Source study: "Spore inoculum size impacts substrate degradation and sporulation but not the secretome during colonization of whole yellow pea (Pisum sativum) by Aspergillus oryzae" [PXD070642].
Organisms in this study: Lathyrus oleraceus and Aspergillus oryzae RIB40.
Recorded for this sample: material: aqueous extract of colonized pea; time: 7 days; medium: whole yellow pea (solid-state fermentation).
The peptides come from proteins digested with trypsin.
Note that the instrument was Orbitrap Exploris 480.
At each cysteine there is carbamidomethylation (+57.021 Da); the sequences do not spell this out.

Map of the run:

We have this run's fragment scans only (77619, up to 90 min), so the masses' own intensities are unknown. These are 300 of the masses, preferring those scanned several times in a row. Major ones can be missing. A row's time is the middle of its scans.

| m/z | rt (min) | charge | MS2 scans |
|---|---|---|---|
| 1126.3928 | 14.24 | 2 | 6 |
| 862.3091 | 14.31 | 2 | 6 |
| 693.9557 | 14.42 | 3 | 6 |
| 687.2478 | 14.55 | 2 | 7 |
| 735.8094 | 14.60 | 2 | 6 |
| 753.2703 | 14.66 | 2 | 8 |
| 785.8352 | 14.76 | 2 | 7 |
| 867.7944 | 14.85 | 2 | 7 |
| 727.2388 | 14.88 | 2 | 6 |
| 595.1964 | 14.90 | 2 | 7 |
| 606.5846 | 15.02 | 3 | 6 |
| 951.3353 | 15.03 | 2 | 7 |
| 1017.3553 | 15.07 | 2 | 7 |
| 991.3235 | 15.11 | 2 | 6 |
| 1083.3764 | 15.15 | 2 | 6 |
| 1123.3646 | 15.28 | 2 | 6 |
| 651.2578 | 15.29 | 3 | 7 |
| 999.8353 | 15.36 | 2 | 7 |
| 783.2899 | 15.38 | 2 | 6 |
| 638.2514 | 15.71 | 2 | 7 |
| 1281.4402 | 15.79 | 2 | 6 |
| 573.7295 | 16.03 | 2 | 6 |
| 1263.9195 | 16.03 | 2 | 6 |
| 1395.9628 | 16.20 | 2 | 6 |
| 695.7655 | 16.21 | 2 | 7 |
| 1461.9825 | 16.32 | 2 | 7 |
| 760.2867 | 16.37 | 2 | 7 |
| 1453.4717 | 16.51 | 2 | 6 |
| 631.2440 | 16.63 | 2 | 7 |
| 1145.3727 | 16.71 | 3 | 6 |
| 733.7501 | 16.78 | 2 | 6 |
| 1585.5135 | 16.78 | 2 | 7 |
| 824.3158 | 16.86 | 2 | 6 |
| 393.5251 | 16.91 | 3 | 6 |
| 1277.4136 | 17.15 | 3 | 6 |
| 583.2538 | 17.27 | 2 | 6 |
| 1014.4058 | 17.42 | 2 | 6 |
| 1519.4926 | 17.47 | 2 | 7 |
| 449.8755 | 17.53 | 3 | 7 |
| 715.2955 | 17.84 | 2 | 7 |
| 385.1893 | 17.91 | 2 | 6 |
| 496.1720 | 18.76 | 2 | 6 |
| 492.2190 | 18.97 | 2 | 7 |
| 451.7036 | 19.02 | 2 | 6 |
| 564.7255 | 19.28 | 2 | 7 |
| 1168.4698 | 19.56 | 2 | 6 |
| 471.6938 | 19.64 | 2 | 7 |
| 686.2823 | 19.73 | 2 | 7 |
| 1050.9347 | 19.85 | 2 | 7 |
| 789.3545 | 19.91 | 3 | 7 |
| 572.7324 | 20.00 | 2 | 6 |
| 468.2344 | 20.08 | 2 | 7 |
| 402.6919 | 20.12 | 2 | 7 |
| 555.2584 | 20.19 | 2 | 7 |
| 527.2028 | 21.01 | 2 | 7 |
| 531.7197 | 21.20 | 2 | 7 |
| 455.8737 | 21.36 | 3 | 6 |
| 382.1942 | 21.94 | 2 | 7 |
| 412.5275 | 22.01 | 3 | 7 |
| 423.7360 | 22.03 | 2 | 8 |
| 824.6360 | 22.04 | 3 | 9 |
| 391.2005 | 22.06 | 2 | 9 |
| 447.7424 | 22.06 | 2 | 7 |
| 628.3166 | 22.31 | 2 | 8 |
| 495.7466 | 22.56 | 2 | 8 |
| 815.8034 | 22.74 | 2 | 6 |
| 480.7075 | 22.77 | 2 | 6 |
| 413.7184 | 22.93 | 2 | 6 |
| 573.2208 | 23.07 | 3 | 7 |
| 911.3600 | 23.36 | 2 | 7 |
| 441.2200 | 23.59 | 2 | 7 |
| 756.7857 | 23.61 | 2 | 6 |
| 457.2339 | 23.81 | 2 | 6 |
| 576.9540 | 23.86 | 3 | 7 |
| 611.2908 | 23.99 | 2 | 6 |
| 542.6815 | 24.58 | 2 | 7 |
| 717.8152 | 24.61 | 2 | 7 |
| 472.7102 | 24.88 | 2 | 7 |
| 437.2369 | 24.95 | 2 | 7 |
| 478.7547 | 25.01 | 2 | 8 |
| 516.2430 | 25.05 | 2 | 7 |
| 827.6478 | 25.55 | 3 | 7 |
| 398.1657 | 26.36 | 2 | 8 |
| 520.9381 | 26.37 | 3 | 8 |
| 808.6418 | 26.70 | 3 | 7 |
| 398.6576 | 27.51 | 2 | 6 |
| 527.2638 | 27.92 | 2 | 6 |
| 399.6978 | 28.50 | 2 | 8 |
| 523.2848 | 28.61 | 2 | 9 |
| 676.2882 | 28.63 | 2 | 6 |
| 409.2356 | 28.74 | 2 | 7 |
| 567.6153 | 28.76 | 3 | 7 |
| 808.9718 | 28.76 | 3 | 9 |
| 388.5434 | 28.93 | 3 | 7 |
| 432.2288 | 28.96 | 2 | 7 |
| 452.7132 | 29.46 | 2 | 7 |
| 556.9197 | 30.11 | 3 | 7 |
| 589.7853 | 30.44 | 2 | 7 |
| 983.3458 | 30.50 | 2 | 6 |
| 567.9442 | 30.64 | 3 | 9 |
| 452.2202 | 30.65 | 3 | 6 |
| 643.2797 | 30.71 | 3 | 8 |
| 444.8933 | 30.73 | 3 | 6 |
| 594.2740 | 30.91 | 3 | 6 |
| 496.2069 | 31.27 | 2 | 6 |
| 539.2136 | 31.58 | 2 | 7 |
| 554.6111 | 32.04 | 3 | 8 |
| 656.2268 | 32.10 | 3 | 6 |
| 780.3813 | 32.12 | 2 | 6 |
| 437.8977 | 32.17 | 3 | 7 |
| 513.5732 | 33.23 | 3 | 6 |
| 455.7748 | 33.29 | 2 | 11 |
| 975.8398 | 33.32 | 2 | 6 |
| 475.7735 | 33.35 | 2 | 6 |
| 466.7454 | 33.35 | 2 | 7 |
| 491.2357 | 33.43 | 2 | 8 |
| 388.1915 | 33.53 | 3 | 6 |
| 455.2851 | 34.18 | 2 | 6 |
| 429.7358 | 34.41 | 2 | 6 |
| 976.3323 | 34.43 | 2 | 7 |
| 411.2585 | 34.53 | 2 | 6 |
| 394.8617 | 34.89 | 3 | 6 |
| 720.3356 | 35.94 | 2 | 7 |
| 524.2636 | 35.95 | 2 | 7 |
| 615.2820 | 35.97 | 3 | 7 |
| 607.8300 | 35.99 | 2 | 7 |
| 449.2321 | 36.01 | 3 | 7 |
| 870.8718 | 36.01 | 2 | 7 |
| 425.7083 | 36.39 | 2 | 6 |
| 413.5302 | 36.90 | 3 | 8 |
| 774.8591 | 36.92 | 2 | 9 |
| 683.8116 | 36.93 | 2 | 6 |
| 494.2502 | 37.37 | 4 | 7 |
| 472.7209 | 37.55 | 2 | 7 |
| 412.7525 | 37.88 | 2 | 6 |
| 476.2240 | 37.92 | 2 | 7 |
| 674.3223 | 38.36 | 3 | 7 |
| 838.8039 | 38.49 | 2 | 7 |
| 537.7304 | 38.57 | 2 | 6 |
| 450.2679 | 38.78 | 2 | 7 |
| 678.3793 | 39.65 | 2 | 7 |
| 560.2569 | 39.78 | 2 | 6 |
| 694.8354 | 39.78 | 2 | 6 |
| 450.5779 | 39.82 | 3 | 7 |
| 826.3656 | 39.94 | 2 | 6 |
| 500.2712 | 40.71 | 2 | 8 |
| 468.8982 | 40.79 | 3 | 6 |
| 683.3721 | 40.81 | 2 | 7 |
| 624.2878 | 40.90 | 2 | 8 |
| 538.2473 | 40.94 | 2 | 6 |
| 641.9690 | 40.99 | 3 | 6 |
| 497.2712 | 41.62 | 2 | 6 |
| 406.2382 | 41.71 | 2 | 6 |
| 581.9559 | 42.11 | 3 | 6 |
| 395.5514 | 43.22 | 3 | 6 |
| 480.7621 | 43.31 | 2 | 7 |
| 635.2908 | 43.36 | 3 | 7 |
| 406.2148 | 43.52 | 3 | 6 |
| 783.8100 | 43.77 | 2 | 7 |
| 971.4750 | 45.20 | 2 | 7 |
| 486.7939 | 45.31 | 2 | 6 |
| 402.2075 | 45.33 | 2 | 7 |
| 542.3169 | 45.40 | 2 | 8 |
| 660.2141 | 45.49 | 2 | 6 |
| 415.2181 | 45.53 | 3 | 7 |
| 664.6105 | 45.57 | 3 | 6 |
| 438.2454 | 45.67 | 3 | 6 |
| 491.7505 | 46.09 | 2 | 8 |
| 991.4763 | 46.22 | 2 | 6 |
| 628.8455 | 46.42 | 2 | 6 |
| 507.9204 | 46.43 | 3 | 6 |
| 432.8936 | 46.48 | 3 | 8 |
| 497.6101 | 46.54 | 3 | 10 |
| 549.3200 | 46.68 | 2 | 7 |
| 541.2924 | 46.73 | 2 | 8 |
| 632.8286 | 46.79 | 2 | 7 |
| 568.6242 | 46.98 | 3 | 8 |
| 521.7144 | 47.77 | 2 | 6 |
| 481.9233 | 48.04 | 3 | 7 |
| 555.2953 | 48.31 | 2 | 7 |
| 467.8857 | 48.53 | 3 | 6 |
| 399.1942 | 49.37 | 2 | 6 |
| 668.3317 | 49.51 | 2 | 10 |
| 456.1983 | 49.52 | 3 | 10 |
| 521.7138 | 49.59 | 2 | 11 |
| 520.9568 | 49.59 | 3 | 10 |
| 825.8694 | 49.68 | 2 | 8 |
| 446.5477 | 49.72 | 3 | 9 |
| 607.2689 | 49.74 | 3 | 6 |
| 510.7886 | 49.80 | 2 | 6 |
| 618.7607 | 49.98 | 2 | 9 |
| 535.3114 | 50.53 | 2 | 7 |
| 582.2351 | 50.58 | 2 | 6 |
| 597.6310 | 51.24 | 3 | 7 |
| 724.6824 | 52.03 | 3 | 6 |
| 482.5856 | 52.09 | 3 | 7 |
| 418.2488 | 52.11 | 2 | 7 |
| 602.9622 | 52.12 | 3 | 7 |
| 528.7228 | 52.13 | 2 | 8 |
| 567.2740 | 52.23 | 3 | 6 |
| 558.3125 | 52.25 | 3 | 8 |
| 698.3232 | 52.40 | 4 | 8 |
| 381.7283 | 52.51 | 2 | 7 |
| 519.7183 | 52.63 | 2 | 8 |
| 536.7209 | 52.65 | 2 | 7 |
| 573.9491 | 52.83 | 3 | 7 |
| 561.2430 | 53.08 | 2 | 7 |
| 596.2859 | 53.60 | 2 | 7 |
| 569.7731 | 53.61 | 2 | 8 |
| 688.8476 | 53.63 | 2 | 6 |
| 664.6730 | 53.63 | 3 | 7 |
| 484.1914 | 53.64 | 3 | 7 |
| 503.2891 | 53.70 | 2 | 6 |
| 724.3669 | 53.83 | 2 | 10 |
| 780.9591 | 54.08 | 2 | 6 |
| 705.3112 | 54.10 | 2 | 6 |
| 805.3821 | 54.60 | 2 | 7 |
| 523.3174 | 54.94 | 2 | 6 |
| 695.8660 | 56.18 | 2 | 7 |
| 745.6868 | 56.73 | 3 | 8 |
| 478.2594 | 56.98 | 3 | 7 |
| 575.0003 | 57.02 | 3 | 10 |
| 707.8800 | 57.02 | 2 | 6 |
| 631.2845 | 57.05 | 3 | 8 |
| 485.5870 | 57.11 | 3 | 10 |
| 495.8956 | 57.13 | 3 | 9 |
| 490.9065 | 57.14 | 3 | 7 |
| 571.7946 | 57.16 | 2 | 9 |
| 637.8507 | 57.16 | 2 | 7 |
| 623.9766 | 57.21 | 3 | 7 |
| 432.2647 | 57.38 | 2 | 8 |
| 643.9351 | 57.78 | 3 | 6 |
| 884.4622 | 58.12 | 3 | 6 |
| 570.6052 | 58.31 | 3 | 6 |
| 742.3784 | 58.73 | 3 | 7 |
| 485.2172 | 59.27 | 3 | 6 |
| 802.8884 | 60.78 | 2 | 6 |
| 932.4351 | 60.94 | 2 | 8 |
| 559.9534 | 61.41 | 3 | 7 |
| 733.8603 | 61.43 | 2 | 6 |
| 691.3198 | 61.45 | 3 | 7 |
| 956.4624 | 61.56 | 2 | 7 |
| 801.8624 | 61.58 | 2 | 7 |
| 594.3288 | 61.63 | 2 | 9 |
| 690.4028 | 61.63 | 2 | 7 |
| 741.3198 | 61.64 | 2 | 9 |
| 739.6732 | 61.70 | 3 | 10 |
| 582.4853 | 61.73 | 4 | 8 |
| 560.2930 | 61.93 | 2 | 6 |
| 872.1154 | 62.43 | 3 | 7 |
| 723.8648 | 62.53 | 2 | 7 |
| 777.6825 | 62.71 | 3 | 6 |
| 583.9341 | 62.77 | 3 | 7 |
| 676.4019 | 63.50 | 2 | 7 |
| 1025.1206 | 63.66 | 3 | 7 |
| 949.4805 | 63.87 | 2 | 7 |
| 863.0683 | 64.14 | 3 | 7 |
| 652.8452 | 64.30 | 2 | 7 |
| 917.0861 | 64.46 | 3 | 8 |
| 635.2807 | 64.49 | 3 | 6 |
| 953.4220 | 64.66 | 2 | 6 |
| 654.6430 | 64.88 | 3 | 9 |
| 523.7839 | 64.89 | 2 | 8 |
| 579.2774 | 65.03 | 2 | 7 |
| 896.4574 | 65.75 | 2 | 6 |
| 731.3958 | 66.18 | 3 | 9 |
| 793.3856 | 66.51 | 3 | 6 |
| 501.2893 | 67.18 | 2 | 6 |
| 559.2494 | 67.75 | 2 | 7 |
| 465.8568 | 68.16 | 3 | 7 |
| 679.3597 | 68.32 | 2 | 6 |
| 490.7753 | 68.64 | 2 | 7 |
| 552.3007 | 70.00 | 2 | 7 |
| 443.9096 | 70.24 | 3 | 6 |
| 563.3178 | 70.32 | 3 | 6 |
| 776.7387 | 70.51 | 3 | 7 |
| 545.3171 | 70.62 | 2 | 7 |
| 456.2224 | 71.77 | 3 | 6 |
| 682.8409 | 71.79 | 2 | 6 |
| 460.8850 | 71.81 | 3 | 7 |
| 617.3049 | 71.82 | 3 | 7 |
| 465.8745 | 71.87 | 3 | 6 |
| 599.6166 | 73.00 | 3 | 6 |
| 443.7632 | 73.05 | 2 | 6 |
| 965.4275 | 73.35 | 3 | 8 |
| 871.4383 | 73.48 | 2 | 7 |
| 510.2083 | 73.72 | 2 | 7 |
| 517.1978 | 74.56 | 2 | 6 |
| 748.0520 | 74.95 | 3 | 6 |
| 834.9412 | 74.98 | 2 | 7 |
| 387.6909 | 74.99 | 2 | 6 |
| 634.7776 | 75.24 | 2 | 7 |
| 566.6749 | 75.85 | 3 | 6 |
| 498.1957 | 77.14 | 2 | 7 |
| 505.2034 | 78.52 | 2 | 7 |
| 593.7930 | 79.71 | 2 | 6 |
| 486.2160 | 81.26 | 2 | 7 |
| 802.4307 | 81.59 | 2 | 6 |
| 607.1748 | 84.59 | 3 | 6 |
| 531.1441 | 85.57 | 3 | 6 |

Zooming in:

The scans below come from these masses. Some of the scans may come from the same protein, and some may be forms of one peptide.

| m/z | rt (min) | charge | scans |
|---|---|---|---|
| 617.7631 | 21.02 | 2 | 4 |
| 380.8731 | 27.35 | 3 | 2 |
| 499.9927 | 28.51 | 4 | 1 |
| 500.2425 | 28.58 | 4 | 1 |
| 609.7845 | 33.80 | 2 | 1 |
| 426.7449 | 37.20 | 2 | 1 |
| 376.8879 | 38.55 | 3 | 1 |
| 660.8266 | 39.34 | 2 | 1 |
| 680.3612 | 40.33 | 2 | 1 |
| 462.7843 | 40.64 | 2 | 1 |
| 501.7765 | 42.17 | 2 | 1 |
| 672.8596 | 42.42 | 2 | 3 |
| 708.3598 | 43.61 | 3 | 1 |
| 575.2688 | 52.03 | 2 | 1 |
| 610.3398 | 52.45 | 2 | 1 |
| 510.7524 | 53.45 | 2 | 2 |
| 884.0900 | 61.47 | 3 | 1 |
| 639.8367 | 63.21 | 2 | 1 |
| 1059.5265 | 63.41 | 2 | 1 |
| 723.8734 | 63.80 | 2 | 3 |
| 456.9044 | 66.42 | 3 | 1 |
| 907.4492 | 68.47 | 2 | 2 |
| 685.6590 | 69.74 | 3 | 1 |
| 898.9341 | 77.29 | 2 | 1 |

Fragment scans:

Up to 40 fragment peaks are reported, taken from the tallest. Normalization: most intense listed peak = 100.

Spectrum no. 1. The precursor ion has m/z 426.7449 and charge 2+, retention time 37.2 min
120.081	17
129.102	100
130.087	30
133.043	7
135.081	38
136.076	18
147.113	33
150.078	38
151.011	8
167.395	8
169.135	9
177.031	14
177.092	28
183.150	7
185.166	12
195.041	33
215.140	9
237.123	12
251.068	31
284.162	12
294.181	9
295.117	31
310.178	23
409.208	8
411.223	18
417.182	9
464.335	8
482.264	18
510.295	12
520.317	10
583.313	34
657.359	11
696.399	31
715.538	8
Identified fragments: 120.081 imm F; 129.102 a2; 130.087 y1-NH3; 147.113 y1; 294.181 y2; 482.264 y4; 583.313 y5; 696.399 y6
First choice: GVITSTFK
Assignment confidence: 99%
Source protein: DNA, SC005 (AO090005000251, Q2USX5)

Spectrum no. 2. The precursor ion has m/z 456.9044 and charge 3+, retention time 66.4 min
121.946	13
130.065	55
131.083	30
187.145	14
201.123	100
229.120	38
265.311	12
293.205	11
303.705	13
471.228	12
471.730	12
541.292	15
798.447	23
Identified fragments: none made
First choice: unassigned

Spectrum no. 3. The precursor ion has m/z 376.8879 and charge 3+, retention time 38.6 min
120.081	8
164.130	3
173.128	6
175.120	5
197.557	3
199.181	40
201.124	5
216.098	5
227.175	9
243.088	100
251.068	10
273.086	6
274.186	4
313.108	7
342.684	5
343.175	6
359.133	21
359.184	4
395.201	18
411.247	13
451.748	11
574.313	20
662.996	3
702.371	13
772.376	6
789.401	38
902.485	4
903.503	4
Identified fragments: 173.128 internal-LS-CO; 175.120 y1; 199.181 a2; 201.124 internal-LS; 216.098 internal-SQ; 227.175 b2; 274.186 y2; 343.175 y5-NH3^2; 395.201 y6^2; 411.247 y3; 451.748 y7^2; 574.313 y4; 702.371 y5; 772.376 y6-NH3; 789.401 y6; 902.485 y7
First choice: IILSQYHVR
Assignment confidence: 99%
Source protein: DNA, SC005 (AO090005000251, Q2USX5)

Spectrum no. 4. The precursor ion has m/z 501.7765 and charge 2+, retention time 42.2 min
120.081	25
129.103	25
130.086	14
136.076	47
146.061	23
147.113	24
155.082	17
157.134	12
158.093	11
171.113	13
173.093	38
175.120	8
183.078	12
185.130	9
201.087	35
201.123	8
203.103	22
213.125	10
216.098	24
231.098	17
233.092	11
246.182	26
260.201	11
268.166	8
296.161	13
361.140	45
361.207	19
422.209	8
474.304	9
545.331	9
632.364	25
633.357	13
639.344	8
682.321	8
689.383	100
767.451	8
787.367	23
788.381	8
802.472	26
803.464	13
Identified fragments: 129.103 y1-H2O; 130.086 y1-NH3; 147.113 y1; 157.134 internal-AL-CO; 171.113 internal-LG; 173.093 a2; 183.078 b2-H2O; 185.130 internal-AL; 201.087 b2; 216.098 internal-GSA; 246.182 y2; 296.161 b3-H2O; 361.207 y3; 545.331 y5; 632.364 y6; 689.383 y7; 802.472 y8
First choice: EALGSALDVK
Assignment confidence: 99%
Source protein: Catalase (AO090701000158, Q2U962)

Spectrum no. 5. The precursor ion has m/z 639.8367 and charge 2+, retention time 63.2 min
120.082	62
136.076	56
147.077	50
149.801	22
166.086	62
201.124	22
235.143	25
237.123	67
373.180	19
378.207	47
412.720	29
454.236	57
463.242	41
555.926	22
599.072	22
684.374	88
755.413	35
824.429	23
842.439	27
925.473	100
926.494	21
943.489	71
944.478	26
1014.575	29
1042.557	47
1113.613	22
Identified fragments: 120.082 imm F; 166.086 y1; 201.124 internal-TV; 237.123 y2; 378.207 b7^2; 412.720 b8-H2O^2; 463.242 b9-H2O^2; 684.374 b6; 755.413 b7; 824.429 b8-H2O; 842.439 b8; 925.473 b9-H2O; 943.489 b9; 1042.557 b10
First choice: RELDGLASTVAF
Assignment confidence: 99%
Source protein: Catalase (AO090701000158, Q2U962)

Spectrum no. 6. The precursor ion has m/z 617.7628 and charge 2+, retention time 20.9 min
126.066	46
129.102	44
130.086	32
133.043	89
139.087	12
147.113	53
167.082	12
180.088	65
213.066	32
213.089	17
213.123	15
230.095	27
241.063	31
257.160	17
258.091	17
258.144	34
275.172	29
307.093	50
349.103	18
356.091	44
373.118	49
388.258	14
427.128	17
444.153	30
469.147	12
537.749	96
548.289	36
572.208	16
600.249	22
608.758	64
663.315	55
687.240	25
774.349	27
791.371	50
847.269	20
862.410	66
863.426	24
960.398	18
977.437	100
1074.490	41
Identified fragments: 129.102 y1-H2O; 130.086 y1-NH3; 133.043 a1; 147.113 y1; 213.089 internal-PD; 230.095 a2; 257.160 y2-H2O; 258.091 b2; 258.144 y2-NH3; 275.172 y2; 373.118 b3; 388.258 y3; 444.153 b4; 537.749 y9^2; 548.289 y4; 572.208 b5; 608.758 precursor-H2O^2; 663.315 y5; 687.240 b6; 774.349 y6-NH3; 791.371 y6; 847.269 b7; 862.410 y7; 977.437 y8; 1074.490 y9
First choice: CPDAQDCLQK
Assignment confidence: 99%
Source protein: DNA, SC012 (AO090012000254, Q2UDA3)

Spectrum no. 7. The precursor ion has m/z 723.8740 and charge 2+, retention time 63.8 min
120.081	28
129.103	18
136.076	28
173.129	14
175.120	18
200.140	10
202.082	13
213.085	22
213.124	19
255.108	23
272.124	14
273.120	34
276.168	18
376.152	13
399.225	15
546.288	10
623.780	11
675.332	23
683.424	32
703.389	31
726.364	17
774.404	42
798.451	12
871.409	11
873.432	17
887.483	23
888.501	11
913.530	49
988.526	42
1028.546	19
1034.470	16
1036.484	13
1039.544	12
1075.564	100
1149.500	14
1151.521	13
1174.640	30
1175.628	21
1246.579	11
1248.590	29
Identified fragments: 175.120 y1; 255.108 b3-H2O; 273.120 b3; 546.288 y4; 675.332 y5; 774.404 y6; 887.483 y7; 988.526 y8; 1075.564 y9; 1174.640 y10
First choice: GSQVSTLVEEIER
Assignment confidence: 99%
Source protein: DNA, SC012 (AO090012000254, Q2UDA3)
Likely interfering peptide: GVDFTEDPLLQGR, charge 2, m/z 723.86; its peaks: 272.124 b3; 683.424 y6; 798.451 y7; 1028.546 y9

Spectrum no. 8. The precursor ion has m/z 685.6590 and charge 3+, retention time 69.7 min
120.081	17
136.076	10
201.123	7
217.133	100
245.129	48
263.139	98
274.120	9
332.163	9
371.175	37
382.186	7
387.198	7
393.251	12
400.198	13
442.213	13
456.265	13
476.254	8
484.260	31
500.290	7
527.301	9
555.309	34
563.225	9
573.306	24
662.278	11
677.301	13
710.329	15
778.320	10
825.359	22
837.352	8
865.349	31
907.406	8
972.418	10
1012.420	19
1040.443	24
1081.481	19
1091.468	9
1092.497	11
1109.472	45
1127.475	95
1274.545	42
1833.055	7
Identified fragments: 120.081 imm F; 136.076 imm Y; 201.123 b2; 387.198 y3; 476.254 b5; 500.290 y4; 907.406 y7; 1092.497 y9
First choice: SLGFANCLVGQYEDIPDR selected as M+1
Assignment confidence: 75%
Could also be: none of these, 25%
Source protein: DNA, SC012 (AO090012000254, Q2UDA3), if the peptide is right

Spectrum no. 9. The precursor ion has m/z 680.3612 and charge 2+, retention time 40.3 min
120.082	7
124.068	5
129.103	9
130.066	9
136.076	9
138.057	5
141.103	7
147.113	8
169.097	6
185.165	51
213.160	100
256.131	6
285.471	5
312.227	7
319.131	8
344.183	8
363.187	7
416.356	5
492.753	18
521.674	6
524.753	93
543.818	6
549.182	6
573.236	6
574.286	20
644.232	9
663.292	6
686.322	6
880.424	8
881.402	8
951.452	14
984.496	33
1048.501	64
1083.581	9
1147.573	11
Identified fragments: 129.103 y1-H2O; 141.103 internal-PA-CO; 147.113 y1; 169.097 internal-PA; 185.165 a2; 213.160 b2; 312.227 b3; 363.187 y3; 492.753 y9-CH4SO^2; 524.753 y9^2; 573.236 internal-PAM[+15.9949]EQ; 574.286 y10^2; 686.322 internal-PAM[+15.9949]EQI; 880.424 y7; 951.452 y8; 984.496 y9-CH4SO; 1048.501 y9; 1147.573 y10
First choice: LVVPAM[+15.9949]EQISEK
Assignment confidence: 99%
Source protein: DNA, SC012 (AO090012000254, Q2UDA3)

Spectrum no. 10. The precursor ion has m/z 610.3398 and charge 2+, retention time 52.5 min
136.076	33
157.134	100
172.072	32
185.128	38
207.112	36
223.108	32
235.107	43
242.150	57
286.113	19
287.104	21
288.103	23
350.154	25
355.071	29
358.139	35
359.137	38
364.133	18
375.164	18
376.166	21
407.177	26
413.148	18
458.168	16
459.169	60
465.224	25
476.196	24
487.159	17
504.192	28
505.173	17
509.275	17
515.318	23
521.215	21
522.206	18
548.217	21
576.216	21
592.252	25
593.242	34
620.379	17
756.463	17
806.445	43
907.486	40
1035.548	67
Identified fragments: 157.134 a2; 185.128 b2; 242.150 b3; 509.275 y11-H2O^2; 620.379 y6; 806.445 y8; 907.486 y9; 1035.548 y11
First choice: ALGATGEAAAFIK
Assignment confidence: 90%
Source protein: Catalase (AO090701000158, Q2U962)

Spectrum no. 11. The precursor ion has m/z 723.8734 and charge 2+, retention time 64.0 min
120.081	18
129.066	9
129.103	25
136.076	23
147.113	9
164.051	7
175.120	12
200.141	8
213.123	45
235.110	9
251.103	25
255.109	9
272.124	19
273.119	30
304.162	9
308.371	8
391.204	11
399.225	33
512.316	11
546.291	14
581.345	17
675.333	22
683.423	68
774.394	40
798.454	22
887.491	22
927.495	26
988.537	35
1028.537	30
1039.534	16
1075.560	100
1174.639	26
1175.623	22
The same precursor as scan 7 and at about the same time. Recurring here: that scan's y1, y4, y5, y6, y7, y8, y9 and y10.
Identified fragments: 175.120 y1; 255.109 b3-H2O; 273.119 b3; 304.162 y2; 546.291 y4; 675.333 y5; 774.394 y6; 887.491 y7; 988.537 y8; 1075.560 y9; 1174.639 y10
First choice: GSQVSTLVEEIER
Assignment confidence: 99%
Source protein: DNA, SC012 (AO090012000254, Q2UDA3)

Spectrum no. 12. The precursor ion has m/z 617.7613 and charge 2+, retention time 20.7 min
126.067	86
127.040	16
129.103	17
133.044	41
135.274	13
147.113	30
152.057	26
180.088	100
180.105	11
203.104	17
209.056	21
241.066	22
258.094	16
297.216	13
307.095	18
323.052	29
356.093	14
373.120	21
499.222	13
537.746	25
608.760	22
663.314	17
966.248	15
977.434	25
Same precursor as scan 6 and at about the same time. Recurring here: scan 6's b2, b3, y1, y5, y8 and y9^2.
Identified fragments: 129.103 y1-H2O; 133.044 a1; 147.113 y1; 258.094 b2; 373.120 b3; 537.746 y9^2; 608.760 precursor-H2O^2; 663.314 y5; 977.434 y8
First choice: CPDAQDCLQK
Assignment confidence: 99%
Source protein: DNA, SC012 (AO090012000254, Q2UDA3)

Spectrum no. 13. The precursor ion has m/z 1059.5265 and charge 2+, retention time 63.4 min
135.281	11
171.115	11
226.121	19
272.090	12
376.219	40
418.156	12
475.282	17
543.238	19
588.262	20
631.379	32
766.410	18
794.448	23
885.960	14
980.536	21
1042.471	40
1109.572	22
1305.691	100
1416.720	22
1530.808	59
Identified fragments: 171.115 b2; 226.121 internal-PQ; 376.219 y4; 475.282 y5; 588.262 b6; 631.379 y7; 794.448 y8; 980.536 y9; 1109.572 y10; 1305.691 y12; 1416.720 y13-NH3; 1530.808 y14
First choice: VATSDNPQPVEWYGVVTAGK
Assignment confidence: 90%
Source protein: Catalase (AO090701000158, Q2U962)

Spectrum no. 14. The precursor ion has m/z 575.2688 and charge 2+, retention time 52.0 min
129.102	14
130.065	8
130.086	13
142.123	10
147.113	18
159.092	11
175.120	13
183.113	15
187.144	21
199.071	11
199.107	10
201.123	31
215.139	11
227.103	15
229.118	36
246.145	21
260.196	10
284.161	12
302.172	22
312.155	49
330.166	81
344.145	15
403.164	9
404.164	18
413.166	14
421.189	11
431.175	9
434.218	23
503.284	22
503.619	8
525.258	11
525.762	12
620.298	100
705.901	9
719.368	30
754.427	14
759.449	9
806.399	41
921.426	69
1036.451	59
Identified fragments: 159.092 imm W; 175.120 y1; 201.123 a2; 229.118 b2; 344.145 b3; 413.166 b4-H2O; 431.175 b4; 434.218 y3; 620.298 y4; 719.368 y5; 806.399 y6; 921.426 y7; 1036.451 y8
First choice: LDDSVWCVR
Assignment confidence: 99%
Source protein: DNA, SC012 (AO090012000254, Q2UDA3)

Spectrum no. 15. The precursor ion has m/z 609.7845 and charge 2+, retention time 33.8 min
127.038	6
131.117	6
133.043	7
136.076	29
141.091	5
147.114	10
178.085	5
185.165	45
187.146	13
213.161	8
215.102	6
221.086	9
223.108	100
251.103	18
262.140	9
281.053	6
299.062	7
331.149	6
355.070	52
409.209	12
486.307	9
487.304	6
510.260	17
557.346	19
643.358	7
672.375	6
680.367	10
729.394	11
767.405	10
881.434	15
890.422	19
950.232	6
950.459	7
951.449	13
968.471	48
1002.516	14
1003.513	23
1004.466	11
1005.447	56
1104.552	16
Identified fragments: 136.076 imm Y; 147.114 y1; 223.108 a2; 251.103 b2; 262.140 y2; 409.209 y3; 510.260 y4; 680.367 y6; 767.405 y7; 881.434 y8; 950.459 y9-H2O; 951.449 y9-NH3; 968.471 y9
First choice: SYSNSAVTFDK
Assignment confidence: 99%
Source protein: DNA, SC026 (AO090026000102, Q2UFR8)

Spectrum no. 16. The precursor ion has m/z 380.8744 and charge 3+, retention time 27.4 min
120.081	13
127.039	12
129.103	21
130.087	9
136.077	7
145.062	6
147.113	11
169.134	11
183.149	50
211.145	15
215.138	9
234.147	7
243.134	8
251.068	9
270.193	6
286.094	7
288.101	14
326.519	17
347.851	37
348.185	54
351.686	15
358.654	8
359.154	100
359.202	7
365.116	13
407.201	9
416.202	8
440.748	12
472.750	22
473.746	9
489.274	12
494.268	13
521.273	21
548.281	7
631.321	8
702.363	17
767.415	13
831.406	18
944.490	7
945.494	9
Identified fragments: 129.103 y1-H2O; 130.087 y1-NH3; 147.113 y1; 169.134 a2; 234.147 y2; 347.851 y9^3; 351.686 y6^2; 407.201 y7-H2O^2; 416.202 y7^2; 440.748 y8-CH4SO^2; 472.750 y8^2; 489.274 y9-CH4SO^2; 494.268 y4; 521.273 y9^2; 548.281 internal-PLEAH; 631.321 y5; 702.363 y6; 831.406 y7; 944.490 y8; 945.494 y8+i
First choice: VPLEAHIM[+15.9949]SK
Assignment confidence: 99%
Source protein: DNA, SC012 (AO090012000254, Q2UDA3)

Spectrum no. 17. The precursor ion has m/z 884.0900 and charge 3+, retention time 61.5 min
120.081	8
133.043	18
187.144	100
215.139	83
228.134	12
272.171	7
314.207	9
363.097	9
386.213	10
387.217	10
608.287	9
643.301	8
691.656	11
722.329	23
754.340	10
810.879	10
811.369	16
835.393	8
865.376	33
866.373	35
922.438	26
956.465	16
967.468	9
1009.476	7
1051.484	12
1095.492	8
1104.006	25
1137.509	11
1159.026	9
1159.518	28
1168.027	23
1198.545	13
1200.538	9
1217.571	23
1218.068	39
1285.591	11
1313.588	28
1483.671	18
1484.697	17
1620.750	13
Identified fragments: 120.081 imm F; 133.043 imm C(cam); 187.144 a2; 215.139 b2; 228.134 internal-VQ; 314.207 b3; 608.287 y5; 722.329 y6; 810.879 y14^2; 835.393 y7; 922.438 y8; 1051.484 y9; 1095.492 y19-NH3^2; 1104.006 y19^2; 1159.026 y20-H2O^2; 1159.518 y20-NH3^2; 1168.027 y20^2; 1198.545 y10; 1217.571 y21^2; 1218.068 y21^2+i; 1313.588 y11; 1483.671 y13; 1620.750 y14
First choice: TLVQNCALQHGIDFESLNSCVSR selected as M+2
Assignment confidence: 99%
Source protein: DNA, SC012 (AO090012000254, Q2UDA3)

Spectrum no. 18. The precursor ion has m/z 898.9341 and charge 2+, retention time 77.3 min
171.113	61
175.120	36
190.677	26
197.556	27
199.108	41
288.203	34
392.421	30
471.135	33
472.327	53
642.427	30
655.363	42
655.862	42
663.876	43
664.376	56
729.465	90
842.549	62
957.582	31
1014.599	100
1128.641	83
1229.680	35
Identified fragments: 171.113 internal-GL; 175.120 y1; 199.108 internal-PT; 288.203 y2; 471.135 b4; 472.327 y4; 642.427 y6; 655.363 y13-NH3^2; 655.862 y13-NH3^2+i; 663.876 y13^2; 664.376 y13^2+i; 729.465 y7; 842.549 y8; 957.582 y9; 1014.599 y10; 1128.641 y11; 1229.680 y12
First choice: [-17.0265]-QEDDPTNGDLSGLALLR
Assignment confidence: 99%
Source protein: DNA, SC012 (AO090012000254, Q2UDA3)

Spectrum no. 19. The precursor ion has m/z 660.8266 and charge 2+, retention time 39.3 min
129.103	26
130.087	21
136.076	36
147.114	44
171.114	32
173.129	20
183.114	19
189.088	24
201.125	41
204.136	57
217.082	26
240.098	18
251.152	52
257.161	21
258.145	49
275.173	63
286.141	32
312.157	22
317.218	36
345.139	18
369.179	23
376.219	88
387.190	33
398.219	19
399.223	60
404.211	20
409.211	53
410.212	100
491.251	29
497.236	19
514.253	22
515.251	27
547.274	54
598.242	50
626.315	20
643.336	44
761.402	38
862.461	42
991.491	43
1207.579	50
Identified fragments: 129.103 y1-H2O; 130.087 y1-NH3; 147.114 y1; 173.129 a2; 183.114 b2-H2O; 201.125 b2; 204.136 y2; 312.157 b3-H2O; 317.218 y3; 761.402 y7; 862.461 y8; 991.491 y9; 1207.579 y11
First choice: LSEETGCNILGK
Assignment confidence: 99%
Source protein: Cysteine synthase 1 (AO090102000276, Q2UAR3)

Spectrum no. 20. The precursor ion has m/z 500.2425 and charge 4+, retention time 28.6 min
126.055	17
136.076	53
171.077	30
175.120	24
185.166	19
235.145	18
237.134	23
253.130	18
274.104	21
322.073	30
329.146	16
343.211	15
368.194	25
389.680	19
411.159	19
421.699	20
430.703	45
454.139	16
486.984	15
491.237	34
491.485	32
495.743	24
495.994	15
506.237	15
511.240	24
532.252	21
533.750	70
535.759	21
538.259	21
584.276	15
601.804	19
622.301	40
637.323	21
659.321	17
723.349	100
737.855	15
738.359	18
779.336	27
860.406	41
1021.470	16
Identified fragments: 175.120 y1; 237.134 internal-VH; 253.130 b5-H2O^2; 274.104 internal-SAD; 368.194 b4-H2O; 389.680 b8-H2O^2; 421.699 y7-H2O^2; 430.703 y7^2; 495.743 precursor-NH3^4; 495.994 precursor-NH3^4+i; 506.237 b5-NH3; 511.240 b10-NH3^2; 535.759 y9-H2O^2; 622.301 y5; 723.349 y6; 737.855 y13^2; 738.359 y13^2+i; 779.336 b8-NH3; 860.406 y7; 1021.470 b10-NH3
First choice: QSAVHSADLEVHTSCTVR selected as M+1
Assignment confidence: 90%
Source protein: DNA, SC012 (AO090012000254, Q2UDA3)

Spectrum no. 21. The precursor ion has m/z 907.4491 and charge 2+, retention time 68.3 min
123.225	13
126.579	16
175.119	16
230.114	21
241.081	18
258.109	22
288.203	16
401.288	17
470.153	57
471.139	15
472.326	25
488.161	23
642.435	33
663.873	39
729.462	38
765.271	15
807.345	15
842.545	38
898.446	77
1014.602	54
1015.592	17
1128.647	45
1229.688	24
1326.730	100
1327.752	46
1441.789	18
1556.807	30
Relative to scan 18, the neutral mass is about 17.03 Da heavier. Recurring here: that scan's y4, y6, y7, y8, y10, y11, y12 and y13^2. Shifted by that mass: scan 18's b4 to 488.161.
Identified fragments: 175.119 y1; 230.114 a2; 241.081 b2-NH3; 258.109 b2; 288.203 y2; 401.288 y3; 470.153 b4-H2O; 471.139 b4-NH3; 472.326 y4; 488.161 b4; 642.435 y6; 663.873 y13^2; 729.462 y7; 842.545 y8; 898.446 precursor-H2O^2; 1014.602 y10; 1128.647 y11; 1229.688 y12; 1326.730 y13; 1441.789 y14; 1556.807 y15
First choice: QEDDPTNGDLSGLALLR
Assignment confidence: 99%
Source protein: DNA, SC012 (AO090012000254, Q2UDA3)

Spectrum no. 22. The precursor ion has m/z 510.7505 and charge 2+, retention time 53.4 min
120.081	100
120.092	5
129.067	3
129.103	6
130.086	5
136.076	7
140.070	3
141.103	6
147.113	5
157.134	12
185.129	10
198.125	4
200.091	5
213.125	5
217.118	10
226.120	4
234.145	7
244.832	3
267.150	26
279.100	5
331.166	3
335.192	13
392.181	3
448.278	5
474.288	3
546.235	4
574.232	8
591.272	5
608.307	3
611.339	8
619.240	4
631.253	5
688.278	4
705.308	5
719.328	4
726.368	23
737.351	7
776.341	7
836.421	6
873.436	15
Identified fragments: 120.081 imm F; 129.103 y1-H2O; 130.086 y1-NH3; 136.076 imm Y; 147.113 y1; 217.118 y2-NH3; 234.145 y2; 267.150 a2; 279.100 internal-DY; 335.192 y3; 392.181 internal-DYI; 448.278 y4; 611.339 y5; 726.368 y6; 873.436 y7
First choice: FFDYITSK
Assignment confidence: 90%
Source protein: DNA, SC026 (AO090026000102, Q2UFR8)

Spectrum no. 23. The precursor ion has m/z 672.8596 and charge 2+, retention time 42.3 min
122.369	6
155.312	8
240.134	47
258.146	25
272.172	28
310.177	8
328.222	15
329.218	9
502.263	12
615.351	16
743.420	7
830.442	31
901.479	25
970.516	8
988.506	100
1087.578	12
Identified fragments: 240.134 b3-H2O; 258.146 b3; 272.172 y2; 502.263 y4; 615.351 y5; 830.442 y7; 901.479 y8; 988.506 y9; 1087.578 y10
First choice: GSLVSASQITEPR
Assignment confidence: 99%
Source protein: DNA, SC005 (AO090005000251, Q2USX5)

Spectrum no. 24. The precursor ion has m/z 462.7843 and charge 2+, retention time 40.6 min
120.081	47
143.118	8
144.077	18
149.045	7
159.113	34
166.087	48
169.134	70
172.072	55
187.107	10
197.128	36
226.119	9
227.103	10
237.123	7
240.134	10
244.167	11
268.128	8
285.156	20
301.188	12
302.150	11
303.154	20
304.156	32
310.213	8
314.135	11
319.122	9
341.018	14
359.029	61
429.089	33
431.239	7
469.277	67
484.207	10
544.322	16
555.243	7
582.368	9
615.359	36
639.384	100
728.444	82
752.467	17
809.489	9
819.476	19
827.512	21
Identified fragments: 169.134 a2; 197.128 b2; 310.213 b3; 431.239 y4; 544.322 y5; 615.359 y6; 728.444 y7; 827.512 y8
First choice: PVLAINAAR
Assignment confidence: 99%
Source protein: DNA, SC005 (AO090005000251, Q2USX5)

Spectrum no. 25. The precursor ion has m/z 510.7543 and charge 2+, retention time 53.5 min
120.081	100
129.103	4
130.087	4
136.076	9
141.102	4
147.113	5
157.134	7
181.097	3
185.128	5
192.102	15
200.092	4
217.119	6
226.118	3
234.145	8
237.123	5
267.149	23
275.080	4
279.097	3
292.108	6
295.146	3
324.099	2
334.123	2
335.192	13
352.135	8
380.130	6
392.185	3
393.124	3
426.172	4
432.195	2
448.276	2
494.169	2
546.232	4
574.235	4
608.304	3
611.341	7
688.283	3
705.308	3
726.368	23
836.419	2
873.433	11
Same precursor as scan 22 and at about the same time. The peaks in common include scan 22's y1, y2, y3, y4, y5, y6 and y7.
Identified fragments: 120.081 imm F; 129.103 y1-H2O; 130.087 y1-NH3; 136.076 imm Y; 147.113 y1; 217.119 y2-NH3; 234.145 y2; 267.149 a2; 279.097 internal-DY; 295.146 b2; 335.192 y3; 392.185 internal-DYI; 448.276 y4; 611.341 y5; 726.368 y6; 873.433 y7
First choice: FFDYITSK
Assignment confidence: 99%
Source protein: DNA, SC026 (AO090026000102, Q2UFR8)

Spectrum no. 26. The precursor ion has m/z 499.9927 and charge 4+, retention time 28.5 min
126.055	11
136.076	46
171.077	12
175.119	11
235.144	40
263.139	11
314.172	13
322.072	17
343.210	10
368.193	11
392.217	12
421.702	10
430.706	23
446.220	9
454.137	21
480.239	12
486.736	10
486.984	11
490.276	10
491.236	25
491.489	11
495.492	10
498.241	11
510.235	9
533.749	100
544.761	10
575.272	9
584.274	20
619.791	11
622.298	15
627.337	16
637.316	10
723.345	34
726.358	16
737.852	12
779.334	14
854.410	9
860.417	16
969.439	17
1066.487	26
Identified fragments: 175.119 y1; 368.193 b4-H2O; 421.702 y7-H2O^2; 430.706 y7^2; 446.220 b9-H2O^2; 480.239 y8^2; 495.492 precursor-H2O^4; 544.761 y9^2; 622.298 y5; 723.345 y6; 737.852 y13^2; 779.334 b8-NH3
First choice: QSAVHSADLEVHTSCTVR
Assignment confidence: 90%
Source protein: DNA, SC012 (AO090012000254, Q2UDA3)
Likely interfering peptide: VYATPDQDIEHGR, charge 3, m/z 500.91; its peaks: 263.139 b2; 498.241 y4; 726.358 y6; 854.410 y7; 969.439 y8; 1066.487 y9

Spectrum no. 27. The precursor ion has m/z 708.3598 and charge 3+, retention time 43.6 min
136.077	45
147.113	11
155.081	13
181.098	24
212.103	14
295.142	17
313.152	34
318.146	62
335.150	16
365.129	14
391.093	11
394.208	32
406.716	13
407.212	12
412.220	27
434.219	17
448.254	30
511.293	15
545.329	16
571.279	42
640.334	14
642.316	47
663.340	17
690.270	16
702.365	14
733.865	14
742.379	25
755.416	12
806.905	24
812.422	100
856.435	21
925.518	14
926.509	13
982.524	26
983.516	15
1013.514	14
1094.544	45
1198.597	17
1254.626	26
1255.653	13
Identified fragments: 155.081 b2; 212.103 b3; 295.142 b4-H2O; 313.152 b4; 335.150 y2; 394.208 b5-H2O; 406.716 y7^2; 412.220 b5; 434.219 y3; 511.293 b6; 571.279 y4; 640.334 b7; 642.316 y5; 663.340 y13^2; 702.365 precursor-H2O^3; 733.865 y15-NH3^2; 742.379 y15^2; 806.905 y16^2; 812.422 y7; 856.435 y17^2; 925.518 y8; 982.524 y9; 1013.514 y21^2; 1254.626 y12
First choice: PGGTVVEGTAGNTGIGLAHVCR
Assignment confidence: 99%
Source protein: Cysteine synthase 1 (AO090102000276, Q2UAR3)

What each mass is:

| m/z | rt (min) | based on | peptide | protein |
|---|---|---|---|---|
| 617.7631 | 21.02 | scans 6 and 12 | CPDAQDCLQK | DNA, SC012 (Q2UDA3) |
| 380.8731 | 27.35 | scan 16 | VPLEAHIM[+15.9949]SK | DNA, SC012 (Q2UDA3) |
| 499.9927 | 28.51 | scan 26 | QSAVHSADLEVHTSCTVR | DNA, SC012 (Q2UDA3) |
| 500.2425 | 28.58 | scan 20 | QSAVHSADLEVHTSCTVR selected as M+1 | DNA, SC012 (Q2UDA3) |
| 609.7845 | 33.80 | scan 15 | SYSNSAVTFDK | DNA, SC026 (Q2UFR8) |
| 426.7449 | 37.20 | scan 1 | GVITSTFK | DNA, SC005 (Q2USX5) |
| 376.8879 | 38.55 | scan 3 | IILSQYHVR | DNA, SC005 (Q2USX5) |
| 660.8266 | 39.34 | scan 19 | LSEETGCNILGK | Cysteine synthase 1 (Q2UAR3) |
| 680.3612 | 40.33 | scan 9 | LVVPAM[+15.9949]EQISEK | DNA, SC012 (Q2UDA3) |
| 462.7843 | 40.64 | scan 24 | PVLAINAAR | DNA, SC005 (Q2USX5) |
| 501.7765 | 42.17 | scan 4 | EALGSALDVK | Catalase (Q2U962) |
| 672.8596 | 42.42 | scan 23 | GSLVSASQITEPR | DNA, SC005 (Q2USX5) |
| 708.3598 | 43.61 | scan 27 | PGGTVVEGTAGNTGIGLAHVCR | Cysteine synthase 1 (Q2UAR3) |
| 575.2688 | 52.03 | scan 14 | LDDSVWCVR | DNA, SC012 (Q2UDA3) |
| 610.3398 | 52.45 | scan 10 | ALGATGEAAAFIK | Catalase (Q2U962) |
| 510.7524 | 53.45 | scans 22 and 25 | FFDYITSK | DNA, SC026 (Q2UFR8) |
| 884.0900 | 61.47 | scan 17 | TLVQNCALQHGIDFESLNSCVSR selected as M+2 | DNA, SC012 (Q2UDA3) |
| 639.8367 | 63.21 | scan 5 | RELDGLASTVAF | Catalase (Q2U962) |
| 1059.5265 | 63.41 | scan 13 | VATSDNPQPVEWYGVVTAGK | Catalase (Q2U962) |
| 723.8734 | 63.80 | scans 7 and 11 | GSQVSTLVEEIER | DNA, SC012 (Q2UDA3) |
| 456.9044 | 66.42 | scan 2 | no label | - |
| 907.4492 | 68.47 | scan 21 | QEDDPTNGDLSGLALLR | DNA, SC012 (Q2UDA3) |
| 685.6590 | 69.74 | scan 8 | SLGFANCLVGQYEDIPDR selected as M+1 (uncertain) | DNA, SC012 (Q2UDA3), if the peptide is right |
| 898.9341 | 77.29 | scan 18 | [-17.0265]-QEDDPTNGDLSGLALLR | DNA, SC012 (Q2UDA3) |

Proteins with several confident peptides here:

- Scans 1, 3, 23 and 24: 4 peptides of DNA, SC005 (AO090005000251, Q2USX5). These scans cover residues 98-110, 118-125, 300-308 and 571-579 of its 660 residues.
- Scans 4, 5, 10 and 13: 4 peptides of Catalase (AO090701000158, Q2U962). These scans cover residues 658-700 and 736-747 of its 747 residues.
- Scans 6, 7, 9, 11, 12, 14, 16, 17, 18, 20, 21 and 26: 8 peptides of DNA, SC012 (AO090012000254, Q2UDA3). These scans cover residues 91-122, 198-264 and 278-290 of its 296 residues. Scan 8 may belong here too.
- Scans 15, 22 and 25: 2 peptides of DNA, SC026 (AO090026000102, Q2UFR8). These scans cover residues 76-86 and 195-202 of its 239 residues.
- Scans 19 and 27: 2 peptides of Cysteine synthase 1 (AO090102000276, Q2UAR3). These scans cover residues 52-63 and 93-114 of its 371 residues.